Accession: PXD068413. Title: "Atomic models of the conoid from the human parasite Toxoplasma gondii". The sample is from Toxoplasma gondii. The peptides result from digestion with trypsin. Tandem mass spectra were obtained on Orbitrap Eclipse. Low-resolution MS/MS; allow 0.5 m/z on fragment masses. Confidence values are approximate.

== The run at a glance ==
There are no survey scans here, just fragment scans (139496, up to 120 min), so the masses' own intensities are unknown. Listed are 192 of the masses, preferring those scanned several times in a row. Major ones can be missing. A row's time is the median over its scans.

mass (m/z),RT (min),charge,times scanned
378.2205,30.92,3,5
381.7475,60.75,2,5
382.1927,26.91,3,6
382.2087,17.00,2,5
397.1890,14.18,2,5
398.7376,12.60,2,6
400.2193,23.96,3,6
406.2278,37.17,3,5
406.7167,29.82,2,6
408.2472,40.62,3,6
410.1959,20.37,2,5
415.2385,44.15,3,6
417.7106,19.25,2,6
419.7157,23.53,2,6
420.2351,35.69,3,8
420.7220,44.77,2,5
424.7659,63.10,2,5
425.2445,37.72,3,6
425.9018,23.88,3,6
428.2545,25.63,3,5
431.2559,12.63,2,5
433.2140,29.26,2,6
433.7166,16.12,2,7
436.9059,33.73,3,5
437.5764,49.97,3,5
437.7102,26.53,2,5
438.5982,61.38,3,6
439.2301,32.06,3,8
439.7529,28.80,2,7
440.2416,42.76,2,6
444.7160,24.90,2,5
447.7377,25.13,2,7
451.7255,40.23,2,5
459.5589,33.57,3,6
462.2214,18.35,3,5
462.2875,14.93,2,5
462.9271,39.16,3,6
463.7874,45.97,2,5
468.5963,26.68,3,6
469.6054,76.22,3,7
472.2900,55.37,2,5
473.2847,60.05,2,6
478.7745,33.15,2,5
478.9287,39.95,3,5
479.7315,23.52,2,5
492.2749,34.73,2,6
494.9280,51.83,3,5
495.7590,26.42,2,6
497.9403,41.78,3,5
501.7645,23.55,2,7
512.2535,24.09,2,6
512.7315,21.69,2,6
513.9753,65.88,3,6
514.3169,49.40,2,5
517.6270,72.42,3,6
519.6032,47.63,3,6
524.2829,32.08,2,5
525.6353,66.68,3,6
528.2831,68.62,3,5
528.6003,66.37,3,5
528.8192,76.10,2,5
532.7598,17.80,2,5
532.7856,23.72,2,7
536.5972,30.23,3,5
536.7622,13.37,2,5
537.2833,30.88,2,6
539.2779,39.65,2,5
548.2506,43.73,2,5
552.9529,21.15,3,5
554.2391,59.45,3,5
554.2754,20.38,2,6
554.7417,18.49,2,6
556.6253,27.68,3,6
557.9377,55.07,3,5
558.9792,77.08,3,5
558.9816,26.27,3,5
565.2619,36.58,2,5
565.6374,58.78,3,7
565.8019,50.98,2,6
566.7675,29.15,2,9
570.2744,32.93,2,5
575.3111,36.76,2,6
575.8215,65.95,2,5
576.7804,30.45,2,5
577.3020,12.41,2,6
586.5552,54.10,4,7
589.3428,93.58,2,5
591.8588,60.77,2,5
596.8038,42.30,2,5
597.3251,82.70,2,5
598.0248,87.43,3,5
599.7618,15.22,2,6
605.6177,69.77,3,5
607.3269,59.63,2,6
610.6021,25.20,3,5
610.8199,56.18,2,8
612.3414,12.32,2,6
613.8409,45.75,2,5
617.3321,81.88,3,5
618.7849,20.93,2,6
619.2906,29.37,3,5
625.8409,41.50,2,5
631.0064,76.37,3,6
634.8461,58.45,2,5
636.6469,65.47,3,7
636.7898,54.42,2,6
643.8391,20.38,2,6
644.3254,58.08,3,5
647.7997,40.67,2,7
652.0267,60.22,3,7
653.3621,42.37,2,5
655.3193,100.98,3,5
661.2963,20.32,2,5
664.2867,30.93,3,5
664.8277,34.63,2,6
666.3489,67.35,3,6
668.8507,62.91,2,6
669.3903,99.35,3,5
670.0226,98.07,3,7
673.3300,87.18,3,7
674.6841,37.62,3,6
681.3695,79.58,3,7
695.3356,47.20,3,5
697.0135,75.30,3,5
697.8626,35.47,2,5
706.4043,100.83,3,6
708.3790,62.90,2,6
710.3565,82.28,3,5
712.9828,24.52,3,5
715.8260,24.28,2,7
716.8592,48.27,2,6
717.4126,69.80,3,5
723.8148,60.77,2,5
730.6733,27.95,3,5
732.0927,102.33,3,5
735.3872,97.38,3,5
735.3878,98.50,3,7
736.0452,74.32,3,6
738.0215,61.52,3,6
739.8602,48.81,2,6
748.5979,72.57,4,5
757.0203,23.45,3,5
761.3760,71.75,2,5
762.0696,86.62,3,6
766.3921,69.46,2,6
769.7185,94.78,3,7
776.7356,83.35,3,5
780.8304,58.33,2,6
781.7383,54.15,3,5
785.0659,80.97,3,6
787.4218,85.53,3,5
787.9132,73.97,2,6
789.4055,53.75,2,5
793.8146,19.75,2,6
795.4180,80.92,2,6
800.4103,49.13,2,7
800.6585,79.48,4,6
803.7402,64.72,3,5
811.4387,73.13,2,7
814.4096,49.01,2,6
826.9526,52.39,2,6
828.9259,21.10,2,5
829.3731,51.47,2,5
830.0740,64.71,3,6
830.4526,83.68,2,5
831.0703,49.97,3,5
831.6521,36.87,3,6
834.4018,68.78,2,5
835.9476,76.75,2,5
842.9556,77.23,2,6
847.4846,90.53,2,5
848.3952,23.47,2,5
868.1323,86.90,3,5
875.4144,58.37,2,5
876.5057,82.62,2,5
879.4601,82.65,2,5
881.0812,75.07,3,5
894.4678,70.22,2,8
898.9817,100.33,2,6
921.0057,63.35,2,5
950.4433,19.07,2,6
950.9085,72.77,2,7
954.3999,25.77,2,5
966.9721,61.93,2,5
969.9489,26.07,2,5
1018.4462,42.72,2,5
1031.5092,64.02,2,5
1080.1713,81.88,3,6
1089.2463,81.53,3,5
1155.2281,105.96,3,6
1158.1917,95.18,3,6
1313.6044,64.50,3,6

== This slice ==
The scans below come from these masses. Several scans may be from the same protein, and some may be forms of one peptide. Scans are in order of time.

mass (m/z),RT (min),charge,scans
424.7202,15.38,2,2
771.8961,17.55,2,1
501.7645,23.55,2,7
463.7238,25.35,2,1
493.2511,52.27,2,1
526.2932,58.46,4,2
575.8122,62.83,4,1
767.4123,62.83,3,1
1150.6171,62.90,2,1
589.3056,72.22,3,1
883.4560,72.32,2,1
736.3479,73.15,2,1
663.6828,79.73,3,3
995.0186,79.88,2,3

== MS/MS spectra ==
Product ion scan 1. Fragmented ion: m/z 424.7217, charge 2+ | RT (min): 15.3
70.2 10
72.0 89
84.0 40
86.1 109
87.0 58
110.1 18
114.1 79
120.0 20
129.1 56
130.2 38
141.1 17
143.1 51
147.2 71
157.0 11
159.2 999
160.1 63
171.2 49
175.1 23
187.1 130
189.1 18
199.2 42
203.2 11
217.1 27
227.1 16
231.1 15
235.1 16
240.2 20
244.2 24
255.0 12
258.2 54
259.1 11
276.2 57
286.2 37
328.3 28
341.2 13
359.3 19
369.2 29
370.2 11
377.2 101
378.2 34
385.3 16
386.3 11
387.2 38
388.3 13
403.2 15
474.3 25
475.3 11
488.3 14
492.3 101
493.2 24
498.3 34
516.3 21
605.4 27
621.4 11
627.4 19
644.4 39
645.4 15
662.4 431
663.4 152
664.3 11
Peak identities:
- imm(V), 72.0
- imm(L/I), 86.1
- y1-H2O, 129.1
- y1, 147.2
- a2, 159.2
- b2, 187.1
- b3, 244.2
- y2-H2O, 258.2
- y2, 276.2
- y3, 377.2
- y3 isotope, 378.2
- y4-H2O, 474.3
- y4, 492.3
- y4 isotope, 493.2
- y5, 605.4
- y6-H2O, 644.4
- y6, 662.4
- y6 isotope, 663.4
Best match: SVGIDTEK, very strong

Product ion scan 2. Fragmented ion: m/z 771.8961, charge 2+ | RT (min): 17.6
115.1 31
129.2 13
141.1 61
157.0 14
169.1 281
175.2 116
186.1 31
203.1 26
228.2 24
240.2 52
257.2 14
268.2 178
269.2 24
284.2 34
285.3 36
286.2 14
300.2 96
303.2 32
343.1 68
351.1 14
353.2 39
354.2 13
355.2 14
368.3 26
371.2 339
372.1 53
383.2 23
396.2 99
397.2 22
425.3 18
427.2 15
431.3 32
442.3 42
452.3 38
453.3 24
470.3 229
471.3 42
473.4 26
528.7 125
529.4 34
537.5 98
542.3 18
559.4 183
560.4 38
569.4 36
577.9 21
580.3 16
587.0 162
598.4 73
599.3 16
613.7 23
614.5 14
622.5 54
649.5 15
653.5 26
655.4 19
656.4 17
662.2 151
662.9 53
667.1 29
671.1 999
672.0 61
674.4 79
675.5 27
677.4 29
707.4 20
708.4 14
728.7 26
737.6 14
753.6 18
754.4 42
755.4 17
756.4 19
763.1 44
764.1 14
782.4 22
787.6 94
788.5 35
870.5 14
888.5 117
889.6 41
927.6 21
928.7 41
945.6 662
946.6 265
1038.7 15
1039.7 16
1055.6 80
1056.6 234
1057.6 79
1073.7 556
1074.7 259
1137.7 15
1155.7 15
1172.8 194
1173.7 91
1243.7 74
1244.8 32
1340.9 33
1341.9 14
Peak identities:
- y1 or a2, 175.2
- b2, 203.1
- y2-H2O, 285.3
- b3, 300.2
- y2, 303.2
- b4-H2O, 353.2
- b4-H2O isotope, 354.2
- b4, 371.2
- b4 isotope, 372.1
- y3, 431.3
- a5, 442.3
- b5-H2O, 452.3
- b5, 470.3
- b5 isotope, 471.3
- y8²⁺, 473.4
- y9²⁺, 537.5
- y4, 559.4
- y4 isotope, 560.4
- y10²⁺, 587.0
- b6, 598.4
- b6 isotope, 599.3
- y11²⁺, 622.5
- b7, 655.4
- y12²⁺, 671.1
- y5, 674.4
- y5 isotope, 675.5
- precursor-H2O²⁺, 763.1
- y6, 787.6
- y6 isotope, 788.5
- y7, 888.5
- y7 isotope, 889.6
- y8-H2O, 927.6
- y8, 945.6
- y8 isotope, 946.6
- y9-H2O, 1055.6
- y9-NH3, 1056.6
- y9-NH3 isotope, 1057.6
- y9, 1073.7
- y9 isotope, 1074.7
- y10, 1172.8
- y10 isotope, 1173.7
- y11, 1243.7
- y11 isotope, 1244.8
- y12, 1340.9
- y12 isotope, 1341.9
Best match: SDPAVQGTLDQQKR, very strong

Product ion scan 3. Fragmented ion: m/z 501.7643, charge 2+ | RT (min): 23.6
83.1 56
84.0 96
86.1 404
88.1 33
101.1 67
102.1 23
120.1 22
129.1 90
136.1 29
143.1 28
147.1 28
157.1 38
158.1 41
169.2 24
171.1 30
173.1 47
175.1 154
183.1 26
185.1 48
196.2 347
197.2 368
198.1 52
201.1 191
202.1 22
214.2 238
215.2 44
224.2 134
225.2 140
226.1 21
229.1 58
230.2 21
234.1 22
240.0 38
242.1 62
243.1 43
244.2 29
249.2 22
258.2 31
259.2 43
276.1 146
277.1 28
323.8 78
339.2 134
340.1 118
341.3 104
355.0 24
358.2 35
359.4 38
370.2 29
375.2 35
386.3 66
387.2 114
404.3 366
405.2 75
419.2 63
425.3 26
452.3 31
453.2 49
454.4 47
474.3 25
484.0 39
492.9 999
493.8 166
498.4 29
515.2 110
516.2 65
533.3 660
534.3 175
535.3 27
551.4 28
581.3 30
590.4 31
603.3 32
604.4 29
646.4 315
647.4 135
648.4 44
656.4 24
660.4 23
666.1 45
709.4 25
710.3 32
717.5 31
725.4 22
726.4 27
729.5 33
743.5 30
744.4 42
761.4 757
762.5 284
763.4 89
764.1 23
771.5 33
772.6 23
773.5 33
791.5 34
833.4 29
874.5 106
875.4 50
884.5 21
Peak identities:
- imm(L/I), 86.1
- a1, 101.1
- y1-H2O, 157.1
- y1-NH3, 158.1
- y1, 175.1
- a2, 214.2
- b2-H2O, 224.2
- b2-NH3, 225.2
- b2, 242.1
- y2-NH3, 259.2
- y2, 276.1
- b3-H2O, 339.2
- y3-H2O, 386.3
- y3-NH3, 387.2
- y3, 404.3
- y3 isotope, 405.2
- b4-H2O, 452.3
- b4-NH3, 453.2
- precursor-H2O²⁺, 492.9
- y4-H2O, 515.2
- y4, 533.3
- y4 isotope, 534.3
- b5-H2O, 581.3
- y5, 646.4
- y5 isotope, 647.4
- b6-H2O, 709.4
- b6-NH3, 710.3
- y6-H2O, 743.5
- y6-NH3, 744.4
- y6, 761.4
- y6 isotope, 762.5
- y7, 874.5
- y7 isotope, 875.4
Best match: QLDLEQTR, very strong

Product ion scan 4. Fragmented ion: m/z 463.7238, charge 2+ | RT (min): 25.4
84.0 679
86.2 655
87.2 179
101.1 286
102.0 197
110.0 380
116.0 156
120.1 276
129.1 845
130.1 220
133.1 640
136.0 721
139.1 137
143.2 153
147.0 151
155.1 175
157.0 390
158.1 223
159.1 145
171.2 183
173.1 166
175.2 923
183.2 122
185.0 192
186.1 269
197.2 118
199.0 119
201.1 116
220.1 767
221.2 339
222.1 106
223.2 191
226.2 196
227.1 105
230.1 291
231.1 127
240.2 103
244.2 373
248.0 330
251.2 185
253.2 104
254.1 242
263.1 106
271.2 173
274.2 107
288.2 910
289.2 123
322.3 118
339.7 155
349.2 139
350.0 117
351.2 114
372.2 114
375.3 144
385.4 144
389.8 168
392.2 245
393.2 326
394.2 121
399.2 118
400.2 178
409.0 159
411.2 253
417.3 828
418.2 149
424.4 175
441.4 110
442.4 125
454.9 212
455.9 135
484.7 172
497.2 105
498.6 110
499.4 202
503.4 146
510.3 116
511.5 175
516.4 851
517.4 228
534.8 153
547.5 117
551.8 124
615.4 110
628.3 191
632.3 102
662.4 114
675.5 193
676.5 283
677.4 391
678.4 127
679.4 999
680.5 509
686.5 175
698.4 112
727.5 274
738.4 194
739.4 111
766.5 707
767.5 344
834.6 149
Peak identities:
- imm(L/I), 86.2
- a1, 133.1
- imm(Y), 136.0
- y1, 175.2
- a2, 220.1
- b2-H2O, 230.1
- b2, 248.0
- y2-NH3, 271.2
- y2, 288.2
- b3-H2O, 393.2
- b3-H2O isotope, 394.2
- y3-NH3, 400.2
- b3, 411.2
- y3, 417.3
- y3 isotope, 418.2
- precursor-H2O²⁺, 454.9
- y4-NH3, 499.4
- b4, 510.3
- y4, 516.4
- y4 isotope, 517.4
- y5-NH3, 662.4
- y5, 679.4
- y5 isotope, 680.5
- y6, 766.5
- y6 isotope, 767.5
Best match: C(+57.02)SYVEIR, very strong

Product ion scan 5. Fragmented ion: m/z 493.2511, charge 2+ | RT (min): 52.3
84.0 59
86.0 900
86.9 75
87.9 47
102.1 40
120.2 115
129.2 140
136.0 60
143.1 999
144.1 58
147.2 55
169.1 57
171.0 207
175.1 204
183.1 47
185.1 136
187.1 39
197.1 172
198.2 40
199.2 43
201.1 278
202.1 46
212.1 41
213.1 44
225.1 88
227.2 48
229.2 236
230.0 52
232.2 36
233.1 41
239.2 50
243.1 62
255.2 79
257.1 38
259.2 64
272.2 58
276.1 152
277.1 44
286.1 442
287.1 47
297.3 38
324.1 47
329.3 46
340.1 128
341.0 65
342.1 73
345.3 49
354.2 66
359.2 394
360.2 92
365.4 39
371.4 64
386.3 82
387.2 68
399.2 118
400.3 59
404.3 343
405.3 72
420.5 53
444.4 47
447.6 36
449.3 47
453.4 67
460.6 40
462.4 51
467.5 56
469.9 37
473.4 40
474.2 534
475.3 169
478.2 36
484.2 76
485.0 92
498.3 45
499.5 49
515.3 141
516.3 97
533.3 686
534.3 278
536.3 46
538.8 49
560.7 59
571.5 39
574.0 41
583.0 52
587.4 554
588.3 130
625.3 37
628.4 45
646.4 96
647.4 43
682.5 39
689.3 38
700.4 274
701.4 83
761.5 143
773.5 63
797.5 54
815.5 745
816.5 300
Relative to scan 3, this peptide measures about 17.03 Da lighter. The peaks in common include that scan's y1, y2, y3, y4, y5 and y6. Moved by the same mass: scan 3's b2 to 225.1.
Peak identities:
- a1, 84.0
- imm(L/I), 86.0
- y1, 175.1
- a2, 197.1
- b2, 225.1
- y2, 276.1
- b3, 340.1
- y3-H2O, 386.3
- y3, 404.3
- y3 isotope, 405.3
- y4-H2O, 515.3
- y4, 533.3
- y4 isotope, 534.3
- y5-H2O, 628.4
- y5, 646.4
- y5 isotope, 647.4
- y6, 761.5
Best match: (-17.03)-QLDLEQTR, strong

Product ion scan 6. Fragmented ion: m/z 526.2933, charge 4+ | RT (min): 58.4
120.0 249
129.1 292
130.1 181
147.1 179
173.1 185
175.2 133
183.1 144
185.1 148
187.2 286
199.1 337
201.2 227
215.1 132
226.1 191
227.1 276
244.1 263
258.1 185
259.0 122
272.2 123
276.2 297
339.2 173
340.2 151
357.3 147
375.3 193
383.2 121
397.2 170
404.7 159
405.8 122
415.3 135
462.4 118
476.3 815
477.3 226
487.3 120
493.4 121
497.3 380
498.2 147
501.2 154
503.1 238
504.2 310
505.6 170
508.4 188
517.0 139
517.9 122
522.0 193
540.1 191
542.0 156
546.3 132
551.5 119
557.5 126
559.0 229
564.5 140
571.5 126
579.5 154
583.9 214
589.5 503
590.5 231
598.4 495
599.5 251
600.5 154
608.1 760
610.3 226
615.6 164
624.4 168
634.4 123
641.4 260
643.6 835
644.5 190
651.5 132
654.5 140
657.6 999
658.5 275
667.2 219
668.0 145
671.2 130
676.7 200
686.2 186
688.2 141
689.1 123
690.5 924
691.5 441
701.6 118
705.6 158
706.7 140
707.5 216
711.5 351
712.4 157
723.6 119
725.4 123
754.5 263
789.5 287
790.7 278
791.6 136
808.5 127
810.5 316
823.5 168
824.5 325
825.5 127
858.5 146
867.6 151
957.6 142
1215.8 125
Peak identities:
- imm(F), 120.0
- y1, 147.1
- b2-NH3, 227.1
- b2, 244.1
- y2, 276.2
- b3-H2O, 339.2
- b3, 357.3
- y3, 375.3
- y4, 476.3
- y4 isotope, 477.3
- b4-NH3, 487.3
- b4, 504.2
- y10²⁺, 517.0
- b10²⁺, 579.5
- y5, 589.5
- y5 isotope, 590.5
- b11²⁺, 608.1
- b12²⁺, 657.6
- y6, 690.5
- y6 isotope, 691.5
- y7, 789.5
- a7, 858.5
Best match: DKLFPERPSSGVVTITVEK, very strong

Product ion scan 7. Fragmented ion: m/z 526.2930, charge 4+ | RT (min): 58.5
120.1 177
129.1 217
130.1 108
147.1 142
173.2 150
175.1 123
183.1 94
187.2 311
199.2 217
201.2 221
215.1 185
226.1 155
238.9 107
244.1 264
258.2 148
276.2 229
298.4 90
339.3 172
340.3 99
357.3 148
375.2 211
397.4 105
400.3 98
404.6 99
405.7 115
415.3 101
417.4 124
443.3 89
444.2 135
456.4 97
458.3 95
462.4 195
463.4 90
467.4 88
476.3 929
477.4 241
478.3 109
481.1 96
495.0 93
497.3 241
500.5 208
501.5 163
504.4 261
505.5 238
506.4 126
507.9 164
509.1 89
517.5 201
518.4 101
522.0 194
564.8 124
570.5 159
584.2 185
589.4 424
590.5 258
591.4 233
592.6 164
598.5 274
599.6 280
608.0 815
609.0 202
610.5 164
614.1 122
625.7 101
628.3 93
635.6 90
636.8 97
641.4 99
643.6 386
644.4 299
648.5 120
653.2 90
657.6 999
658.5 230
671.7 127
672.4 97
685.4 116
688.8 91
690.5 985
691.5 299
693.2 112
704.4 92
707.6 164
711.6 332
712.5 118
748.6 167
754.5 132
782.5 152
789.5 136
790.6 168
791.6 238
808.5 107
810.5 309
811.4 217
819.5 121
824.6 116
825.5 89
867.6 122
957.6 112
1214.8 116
Same precursor as scan 6 and at about the same time. Recurring here: that scan's b12²⁺, y1, y2, y3, y4, y5, y6 and y7.
Peak identities:
- imm(F), 120.1
- y1-H2O, 129.1
- y1, 147.1
- b2-H2O, 226.1
- b2, 244.1
- y2-H2O, 258.2
- y2, 276.2
- b3-H2O, 339.3
- b3, 357.3
- y3, 375.2
- y4, 476.3
- y4 isotope, 477.4
- b4, 504.4
- y5, 589.4
- b11²⁺, 608.0
- b12²⁺, 657.6
- y6-H2O, 672.4
- y6, 690.5
- y6 isotope, 691.5
- y7, 789.5
Best match: DKLFPERPSSGVVTITVEK, very strong

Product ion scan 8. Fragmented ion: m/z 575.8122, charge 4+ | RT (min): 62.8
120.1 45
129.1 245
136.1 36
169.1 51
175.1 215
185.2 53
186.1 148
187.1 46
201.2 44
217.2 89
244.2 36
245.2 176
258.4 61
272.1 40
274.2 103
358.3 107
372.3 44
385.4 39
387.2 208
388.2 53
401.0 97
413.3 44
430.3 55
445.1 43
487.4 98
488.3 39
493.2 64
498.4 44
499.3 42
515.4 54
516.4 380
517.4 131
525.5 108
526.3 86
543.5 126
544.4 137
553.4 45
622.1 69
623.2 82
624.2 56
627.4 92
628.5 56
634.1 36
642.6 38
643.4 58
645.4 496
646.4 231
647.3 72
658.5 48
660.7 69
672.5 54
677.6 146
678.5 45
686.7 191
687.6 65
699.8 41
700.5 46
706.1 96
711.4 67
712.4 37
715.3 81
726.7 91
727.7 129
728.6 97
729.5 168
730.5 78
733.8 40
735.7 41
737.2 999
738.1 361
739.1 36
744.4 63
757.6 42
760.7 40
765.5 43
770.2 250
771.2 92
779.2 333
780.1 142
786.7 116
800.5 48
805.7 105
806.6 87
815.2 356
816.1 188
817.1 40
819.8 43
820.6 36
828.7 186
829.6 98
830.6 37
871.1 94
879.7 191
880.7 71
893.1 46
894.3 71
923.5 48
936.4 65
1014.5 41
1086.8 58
Peak identities:
- imm(F), 120.1
- b2-NH3, 169.1
- y1, 175.1
- b2, 186.1
- y2, 274.2
- y3, 387.2
- y3 isotope, 388.2
- b4-NH3, 413.3
- b4, 430.3
- y4, 516.4
- y4 isotope, 517.4
- b5-H2O, 525.5
- b5, 543.5
- y5-H2O, 627.4
- y5, 645.4
- y5 isotope, 646.4
- b6, 672.5
- y12-H2O²⁺, 677.6
- y12²⁺, 686.7
- y19³⁺, 706.1
- b7-H2O, 711.4
- b7, 729.5
- b7 isotope, 730.5
- y13²⁺, 737.2
- y6, 744.4
- b15²⁺, 779.2
- y14²⁺, 786.7
- y15²⁺, 815.2
- b16²⁺ or b8, 828.7
- y16²⁺, 879.7
- b17²⁺, 893.1
- y10, 1086.8
Best match: GKPFIEGVTERPGTSVEELVR, very strong

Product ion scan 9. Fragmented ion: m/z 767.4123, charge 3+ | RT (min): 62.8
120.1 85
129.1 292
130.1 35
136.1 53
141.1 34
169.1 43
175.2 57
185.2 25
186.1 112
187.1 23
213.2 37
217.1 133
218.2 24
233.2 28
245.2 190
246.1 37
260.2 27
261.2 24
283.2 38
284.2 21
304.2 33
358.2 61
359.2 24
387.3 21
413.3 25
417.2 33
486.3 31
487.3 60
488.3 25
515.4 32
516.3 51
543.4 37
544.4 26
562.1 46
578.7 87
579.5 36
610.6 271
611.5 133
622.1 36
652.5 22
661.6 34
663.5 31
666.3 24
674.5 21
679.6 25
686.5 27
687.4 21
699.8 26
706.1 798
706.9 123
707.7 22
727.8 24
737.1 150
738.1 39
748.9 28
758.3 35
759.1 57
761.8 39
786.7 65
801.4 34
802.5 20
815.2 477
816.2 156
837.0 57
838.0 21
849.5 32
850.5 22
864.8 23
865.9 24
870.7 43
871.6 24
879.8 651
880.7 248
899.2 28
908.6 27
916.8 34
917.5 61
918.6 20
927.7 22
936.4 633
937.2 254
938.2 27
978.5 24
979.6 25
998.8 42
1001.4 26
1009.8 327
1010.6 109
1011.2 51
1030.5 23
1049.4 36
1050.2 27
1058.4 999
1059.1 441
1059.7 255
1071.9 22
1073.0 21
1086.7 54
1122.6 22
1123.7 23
Same neutral mass as scan 8, at another charge and at about the same time. The peaks in common include scan 8's y1, y3, y4, y10, y13²⁺, y15²⁺, y16²⁺ and y19³⁺.
Peak identities:
- imm(F), 120.1
- y1, 175.2
- b2, 186.1
- b3, 283.2
- y3, 387.3
- y4, 516.3
- b5, 543.4
- y19³⁺, 706.1
- y13²⁺, 737.1
- y15²⁺, 815.2
- y16²⁺, 879.8
- y17²⁺, 936.4
- y18²⁺, 1009.8
- y19²⁺ or b10, 1058.4
- y10, 1086.7
Best match: GKPFIEGVTERPGTSVEELVR, very strong

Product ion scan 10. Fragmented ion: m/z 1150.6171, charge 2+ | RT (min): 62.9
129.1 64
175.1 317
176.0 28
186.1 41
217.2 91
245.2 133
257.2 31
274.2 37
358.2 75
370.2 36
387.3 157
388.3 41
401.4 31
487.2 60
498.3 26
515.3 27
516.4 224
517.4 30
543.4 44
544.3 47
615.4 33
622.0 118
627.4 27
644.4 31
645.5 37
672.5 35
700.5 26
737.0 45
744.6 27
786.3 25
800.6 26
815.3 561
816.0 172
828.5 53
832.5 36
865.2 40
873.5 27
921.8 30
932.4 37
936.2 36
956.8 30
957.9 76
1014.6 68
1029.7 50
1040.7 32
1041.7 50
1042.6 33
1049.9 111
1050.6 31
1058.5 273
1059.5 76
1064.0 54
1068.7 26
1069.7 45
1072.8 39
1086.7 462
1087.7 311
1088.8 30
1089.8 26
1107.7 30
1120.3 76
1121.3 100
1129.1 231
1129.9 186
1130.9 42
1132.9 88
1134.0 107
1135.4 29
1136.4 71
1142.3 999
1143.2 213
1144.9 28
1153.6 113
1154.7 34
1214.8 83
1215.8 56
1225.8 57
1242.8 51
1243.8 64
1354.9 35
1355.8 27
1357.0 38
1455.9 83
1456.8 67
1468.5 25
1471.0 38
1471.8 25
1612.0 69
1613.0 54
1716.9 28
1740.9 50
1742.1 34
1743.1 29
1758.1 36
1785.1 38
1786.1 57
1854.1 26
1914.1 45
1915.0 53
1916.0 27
The same neutral mass as scan 8, in a different charge state and at about the same time. Recurring here: that scan's y2, y3, y4, y5, y6, y10, y13²⁺ and y15²⁺.
Peak identities:
- y1, 175.1
- b2, 186.1
- y2-NH3, 257.2
- y2, 274.2
- y3-NH3, 370.2
- y3, 387.3
- y3 isotope, 388.3
- y4-H2O, 498.3
- a5, 515.3
- y4, 516.4
- y4 isotope, 517.4
- b5, 543.4
- y11²⁺, 622.0
- y5-H2O, 627.4
- a6, 644.4
- y5, 645.5
- b6, 672.5
- y13²⁺, 737.0
- y6, 744.6
- a8, 800.6
- y15²⁺, 815.3
- b8, 828.5
- y8, 932.4
- y17²⁺, 936.2
- b10-H2O, 1040.7
- b10-NH3, 1041.7
- b10-NH3 isotope, 1042.6
- b10, 1058.5
- b10 isotope, 1059.5
- y10-H2O, 1068.7
- y10, 1086.7
- y10 isotope, 1087.7
- b11, 1214.8
- b11 isotope, 1215.8
- y11, 1242.8
- y13-NH3, 1455.9
- y13-NH3 isotope, 1456.8
- y16-NH3, 1740.9
- y16-NH3 isotope, 1742.1
- y16, 1758.1
- b17, 1785.1
- y17-NH3, 1854.1
- b18, 1914.1
- b18 isotope, 1915.0
Best match: GKPFIEGVTERPGTSVEELVR, very strong

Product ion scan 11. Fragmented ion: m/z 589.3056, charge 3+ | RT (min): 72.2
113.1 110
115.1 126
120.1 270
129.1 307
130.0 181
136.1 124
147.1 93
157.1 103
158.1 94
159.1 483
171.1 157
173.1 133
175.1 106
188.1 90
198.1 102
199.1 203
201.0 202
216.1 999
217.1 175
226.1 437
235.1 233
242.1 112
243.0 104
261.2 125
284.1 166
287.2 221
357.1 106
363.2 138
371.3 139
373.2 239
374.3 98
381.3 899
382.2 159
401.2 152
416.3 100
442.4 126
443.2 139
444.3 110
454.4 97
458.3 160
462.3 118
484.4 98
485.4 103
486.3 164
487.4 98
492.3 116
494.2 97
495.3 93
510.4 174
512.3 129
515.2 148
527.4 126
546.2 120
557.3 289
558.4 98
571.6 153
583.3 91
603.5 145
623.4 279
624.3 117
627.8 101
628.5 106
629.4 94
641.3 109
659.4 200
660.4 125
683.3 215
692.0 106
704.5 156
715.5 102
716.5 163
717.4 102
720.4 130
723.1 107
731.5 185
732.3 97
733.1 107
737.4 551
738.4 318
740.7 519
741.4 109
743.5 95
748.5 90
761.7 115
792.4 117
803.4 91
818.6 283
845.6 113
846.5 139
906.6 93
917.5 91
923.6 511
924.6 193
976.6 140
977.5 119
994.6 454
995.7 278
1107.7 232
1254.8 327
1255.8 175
Peak identities:
- imm(F), 120.1
- y1, 147.1
- imm(W), 159.1
- b2, 216.1
- y2, 284.1
- b3, 287.2
- y3, 381.3
- y3 isotope, 382.2
- y7²⁺, 462.3
- y4, 510.4
- b5, 512.3
- y5, 623.4
- y5 isotope, 624.3
- y10²⁺, 627.8
- b6, 659.4
- y11²⁺, 692.0
- y6, 737.4
- y6 isotope, 738.4
- y12²⁺, 740.7
- y7, 923.6
- y7 isotope, 924.6
- y8, 994.6
- y8 isotope, 995.7
- y9, 1107.7
- y10, 1254.8
- y10 isotope, 1255.8
Best match: TNAPQFLAWNLEPHK, very strong

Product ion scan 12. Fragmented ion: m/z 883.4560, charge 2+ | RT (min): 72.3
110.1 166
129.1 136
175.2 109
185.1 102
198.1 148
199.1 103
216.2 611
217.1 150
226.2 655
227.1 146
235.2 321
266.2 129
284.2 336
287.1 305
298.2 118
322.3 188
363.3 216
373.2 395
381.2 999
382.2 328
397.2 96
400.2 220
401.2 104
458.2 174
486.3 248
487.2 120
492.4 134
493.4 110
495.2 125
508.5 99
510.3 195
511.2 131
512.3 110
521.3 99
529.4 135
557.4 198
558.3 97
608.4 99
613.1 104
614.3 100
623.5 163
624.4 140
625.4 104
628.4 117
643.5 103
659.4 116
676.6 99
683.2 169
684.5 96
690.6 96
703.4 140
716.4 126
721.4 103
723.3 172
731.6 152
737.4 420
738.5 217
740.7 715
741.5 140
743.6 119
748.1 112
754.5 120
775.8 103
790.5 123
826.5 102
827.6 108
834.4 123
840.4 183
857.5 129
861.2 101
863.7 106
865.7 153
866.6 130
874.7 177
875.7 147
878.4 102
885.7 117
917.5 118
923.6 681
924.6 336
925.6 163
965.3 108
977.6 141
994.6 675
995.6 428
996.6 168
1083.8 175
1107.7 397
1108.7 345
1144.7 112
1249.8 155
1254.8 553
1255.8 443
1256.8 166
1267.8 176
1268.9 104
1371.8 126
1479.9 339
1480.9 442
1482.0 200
The same neutral mass as scan 11, in a different charge state and at about the same time. Shared peaks include scan 11's y4, y5, y6, y7, y8, y9, y10 and y12²⁺.
Peak identities:
- imm(H), 110.1
- y1-H2O, 129.1
- b2-H2O, 198.1
- b2, 216.2
- y2-H2O, 266.2
- y2, 284.2
- b3, 287.1
- y3-H2O, 363.3
- y3, 381.2
- y3 isotope, 382.2
- y4-H2O, 492.4
- b5-NH3, 495.2
- y4, 510.3
- b5, 512.3
- y5, 623.5
- b6, 659.4
- y6, 737.4
- y6 isotope, 738.5
- y12²⁺, 740.7
- b7-H2O, 754.5
- b8-NH3, 826.5
- precursor-H2O²⁺, 874.7
- y7, 923.6
- y7 isotope, 924.6
- y8-NH3, 977.6
- y8, 994.6
- y8 isotope, 995.6
- y9, 1107.7
- y9 isotope, 1108.7
- y10, 1254.8
- y10 isotope, 1255.8
- y12, 1479.9
Best match: TNAPQFLAWNLEPHK, very strong

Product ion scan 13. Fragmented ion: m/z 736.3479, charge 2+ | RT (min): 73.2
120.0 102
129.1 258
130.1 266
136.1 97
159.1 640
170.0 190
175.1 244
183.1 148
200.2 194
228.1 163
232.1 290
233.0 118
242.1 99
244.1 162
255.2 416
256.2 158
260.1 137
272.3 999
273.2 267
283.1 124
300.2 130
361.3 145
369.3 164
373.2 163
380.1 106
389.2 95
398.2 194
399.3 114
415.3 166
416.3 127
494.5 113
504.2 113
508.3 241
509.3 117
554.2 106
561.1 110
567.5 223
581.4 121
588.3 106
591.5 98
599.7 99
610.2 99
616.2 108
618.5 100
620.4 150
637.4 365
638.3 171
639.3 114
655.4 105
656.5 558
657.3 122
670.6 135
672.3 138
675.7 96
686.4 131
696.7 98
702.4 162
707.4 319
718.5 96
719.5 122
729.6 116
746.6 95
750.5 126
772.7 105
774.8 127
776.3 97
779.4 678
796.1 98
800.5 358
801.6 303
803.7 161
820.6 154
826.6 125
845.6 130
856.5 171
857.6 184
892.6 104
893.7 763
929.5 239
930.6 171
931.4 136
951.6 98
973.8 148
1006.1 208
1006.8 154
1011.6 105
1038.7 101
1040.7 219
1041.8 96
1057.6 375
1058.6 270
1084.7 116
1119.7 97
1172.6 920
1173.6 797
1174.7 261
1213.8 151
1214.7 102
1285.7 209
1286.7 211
Peak identities:
- imm(F), 120.0
- imm(Y), 136.1
- y1, 175.1
- a2, 272.3
- b2, 300.2
- y3, 361.3
- b3, 415.3
- y4, 508.3
- y5-NH3, 620.4
- y5, 637.4
- y5 isotope, 638.3
- b5, 672.3
- y6, 800.5
- y7, 929.5
- y7 isotope, 930.6
- y8, 1057.6
- y8 isotope, 1058.6
- y9, 1172.6
- y9 isotope, 1173.6
- y10, 1285.7
- y10 isotope, 1286.7
Best match: WLDQEYEFSVR, very strong

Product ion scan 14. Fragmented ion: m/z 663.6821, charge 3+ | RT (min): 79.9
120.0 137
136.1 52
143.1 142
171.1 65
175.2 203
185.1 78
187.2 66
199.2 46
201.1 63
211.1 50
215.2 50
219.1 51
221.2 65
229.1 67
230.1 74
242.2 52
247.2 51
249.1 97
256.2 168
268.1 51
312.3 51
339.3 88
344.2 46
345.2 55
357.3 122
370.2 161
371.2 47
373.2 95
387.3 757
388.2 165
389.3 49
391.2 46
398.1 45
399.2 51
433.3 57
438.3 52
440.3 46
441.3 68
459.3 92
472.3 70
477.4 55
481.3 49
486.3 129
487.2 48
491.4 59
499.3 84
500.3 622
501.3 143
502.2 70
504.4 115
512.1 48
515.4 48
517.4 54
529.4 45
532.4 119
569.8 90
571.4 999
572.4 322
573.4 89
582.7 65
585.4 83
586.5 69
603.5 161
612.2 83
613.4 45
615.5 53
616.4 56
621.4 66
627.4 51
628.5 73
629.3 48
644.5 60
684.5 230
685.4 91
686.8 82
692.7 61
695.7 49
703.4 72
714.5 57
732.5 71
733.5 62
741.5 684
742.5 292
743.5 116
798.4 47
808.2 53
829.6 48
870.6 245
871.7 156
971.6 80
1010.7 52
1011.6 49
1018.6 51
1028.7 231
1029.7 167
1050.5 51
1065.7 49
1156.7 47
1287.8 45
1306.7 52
Peak identities:
- imm(F), 120.0
- b2, 143.1
- y1, 175.2
- b3, 256.2
- b4-H2O, 339.3
- b4, 357.3
- y3-NH3, 370.2
- y3-NH3 isotope, 371.2
- y3, 387.3
- y3 isotope, 388.2
- b9²⁺, 481.3
- y9²⁺ or b5-H2O, 486.3
- y4, 500.3
- y4 isotope, 501.3
- b5, 504.4
- y5, 571.4
- y5 isotope, 572.4
- b6-H2O, 585.4
- b6, 603.5
- y6, 684.5
- y6 isotope, 685.4
- b7-H2O, 714.5
- b7, 732.5
- y7, 741.5
- y7 isotope, 742.5
- y8, 870.6
- y8 isotope, 871.7
- y9, 971.6
- b10, 1018.6
- y10, 1028.7
- y10 isotope, 1029.7
- y11, 1156.7
Best match: AALTFVETQGTEGLALPDR, very strong

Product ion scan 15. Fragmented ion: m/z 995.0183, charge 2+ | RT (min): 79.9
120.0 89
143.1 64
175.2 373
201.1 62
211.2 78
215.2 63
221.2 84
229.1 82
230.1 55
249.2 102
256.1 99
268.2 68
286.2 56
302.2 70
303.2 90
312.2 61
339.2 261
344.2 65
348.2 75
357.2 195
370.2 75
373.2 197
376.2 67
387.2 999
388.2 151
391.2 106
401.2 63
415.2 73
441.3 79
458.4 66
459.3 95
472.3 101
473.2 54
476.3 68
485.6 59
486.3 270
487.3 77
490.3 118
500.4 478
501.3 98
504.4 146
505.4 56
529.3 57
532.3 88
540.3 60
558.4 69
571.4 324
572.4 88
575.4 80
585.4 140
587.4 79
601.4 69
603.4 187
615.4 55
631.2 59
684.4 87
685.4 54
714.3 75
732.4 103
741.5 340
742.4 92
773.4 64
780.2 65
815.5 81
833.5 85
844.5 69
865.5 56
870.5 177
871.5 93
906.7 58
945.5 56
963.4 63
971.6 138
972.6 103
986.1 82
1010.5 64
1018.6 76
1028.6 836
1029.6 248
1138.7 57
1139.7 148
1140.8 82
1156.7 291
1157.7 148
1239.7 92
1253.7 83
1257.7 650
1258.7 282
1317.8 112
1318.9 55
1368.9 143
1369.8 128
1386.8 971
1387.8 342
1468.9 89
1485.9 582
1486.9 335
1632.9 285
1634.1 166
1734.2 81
The same neutral mass as scan 14, in a different charge state and at about the same time. Recurring here: that scan's y4, y5, y6, y7, y8, y9, y10 and y11.
Peak identities:
- imm(F), 120.0
- b2, 143.1
- y1, 175.2
- b3, 256.1
- b4-H2O, 339.2
- b4, 357.2
- y3-NH3, 370.2
- y3, 387.2
- y3 isotope, 388.2
- b5-H2O or y9²⁺, 486.3
- y4, 500.4
- y4 isotope, 501.3
- b5, 504.4
- b5 isotope, 505.4
- y5, 571.4
- y5 isotope, 572.4
- a6, 575.4
- b6-H2O, 585.4
- b6, 603.4
- y6, 684.4
- b7-H2O, 714.3
- b7, 732.4
- y7, 741.5
- y7 isotope, 742.4
- b8-H2O, 815.5
- b8, 833.5
- y8, 870.5
- y8 isotope, 871.5
- y9, 971.6
- y9 isotope, 972.6
- precursor-H2O²⁺, 986.1
- y10-H2O, 1010.5
- b10, 1018.6
- y10, 1028.6
- y10 isotope, 1029.6
- y11-H2O, 1138.7
- y11-NH3, 1139.7
- y11-NH3 isotope, 1140.8
- y11, 1156.7
- y11 isotope, 1157.7
- y12-H2O, 1239.7
- y12, 1257.7
- y12 isotope, 1258.7
- y13, 1386.8
- y13 isotope, 1387.8
- y14-NH3, 1468.9
- y14, 1485.9
- y14 isotope, 1486.9
- y15, 1632.9
- y15 isotope, 1634.1
Best match: AALTFVETQGTEGLALPDR, very strong

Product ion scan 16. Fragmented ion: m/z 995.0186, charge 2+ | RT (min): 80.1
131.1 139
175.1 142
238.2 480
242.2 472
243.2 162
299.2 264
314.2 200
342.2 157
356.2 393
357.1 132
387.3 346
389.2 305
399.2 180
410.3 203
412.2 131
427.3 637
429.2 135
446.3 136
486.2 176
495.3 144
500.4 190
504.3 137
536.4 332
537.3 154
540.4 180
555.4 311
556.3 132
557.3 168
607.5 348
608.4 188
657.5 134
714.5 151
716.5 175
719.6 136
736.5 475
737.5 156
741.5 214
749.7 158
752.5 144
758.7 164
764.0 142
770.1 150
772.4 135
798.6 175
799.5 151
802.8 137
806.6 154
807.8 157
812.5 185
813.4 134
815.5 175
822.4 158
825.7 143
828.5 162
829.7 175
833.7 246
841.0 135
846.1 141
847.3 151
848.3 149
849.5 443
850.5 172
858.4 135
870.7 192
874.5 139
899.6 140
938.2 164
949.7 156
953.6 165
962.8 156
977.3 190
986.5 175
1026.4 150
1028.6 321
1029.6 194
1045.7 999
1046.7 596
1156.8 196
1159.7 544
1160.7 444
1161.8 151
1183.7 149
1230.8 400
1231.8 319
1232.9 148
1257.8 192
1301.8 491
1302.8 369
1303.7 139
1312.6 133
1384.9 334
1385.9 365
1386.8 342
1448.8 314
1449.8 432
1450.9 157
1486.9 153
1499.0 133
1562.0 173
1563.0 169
Same precursor as scan 15 and at about the same time. The peaks in common include that scan's y1, y3, y4, y7, y8, y10, y11 and y12.
Peak identities:
- y1, 175.1
- b3-H2O, 238.2
- y3, 387.3
- b5-H2O or y9²⁺, 486.2
- y4, 500.4
- b5, 504.3
- b7-H2O, 714.5
- y7, 741.5
- b8-H2O, 815.5
- b8, 833.7
- y8, 870.7
- y9-H2O, 953.6
- y10, 1028.6
- y10 isotope, 1029.6
- y11, 1156.8
- y12, 1257.8
Best match: AALTFVETQGTEGLALPDR, very strong

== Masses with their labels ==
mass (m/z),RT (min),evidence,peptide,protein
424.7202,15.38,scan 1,SVGIDTEK,Kinesin motor domain-containing protein (A0A7J6KAC7)
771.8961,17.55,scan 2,SDPAVQGTLDQQKR,Kinesin motor domain-containing protein (A0A7J6KAC7)
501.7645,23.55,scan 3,QLDLEQTR,Kinesin motor domain-containing protein (A0A7J6KAC7)
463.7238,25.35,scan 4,C(+57.02)SYVEIR,Kinesin motor domain-containing protein (A0A7J6KAC7)
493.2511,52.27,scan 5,(-17.03)-QLDLEQTR,Kinesin motor domain-containing protein (A0A7J6KAC7)
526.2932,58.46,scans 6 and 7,DKLFPERPSSGVVTITVEK,Kinesin motor domain-containing protein (A0A7J6KAC7)
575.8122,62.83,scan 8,GKPFIEGVTERPGTSVEELVR,Kinesin motor domain-containing protein (A0A7J6KAC7)
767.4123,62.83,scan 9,GKPFIEGVTERPGTSVEELVR,Kinesin motor domain-containing protein (A0A7J6KAC7)
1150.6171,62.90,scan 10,GKPFIEGVTERPGTSVEELVR,Kinesin motor domain-containing protein (A0A7J6KAC7)
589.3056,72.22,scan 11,TNAPQFLAWNLEPHK,Kinesin motor domain-containing protein (A0A7J6KAC7)
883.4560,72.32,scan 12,TNAPQFLAWNLEPHK,Kinesin motor domain-containing protein (A0A7J6KAC7)
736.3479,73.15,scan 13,WLDQEYEFSVR,Kinesin motor domain-containing protein (A0A7J6KAC7)
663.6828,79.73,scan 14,AALTFVETQGTEGLALPDR,Kinesin motor domain-containing protein (A0A7J6KAC7)
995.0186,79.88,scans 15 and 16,AALTFVETQGTEGLALPDR,Kinesin motor domain-containing protein (A0A7J6KAC7)

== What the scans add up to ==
- Scans 1, 2, 3, 4, 5, 6, 7, 8, 9, 10, 11, 12, 13, 14, 15 and 16: 9 peptides of Kinesin motor domain-containing protein (TGRH88_010760, A0A7J6KAC7). These scans cover residues 47-54, 60-73, 174-206, 237-257, 270-288, 340-358 and 486-493 of its 2410 residues.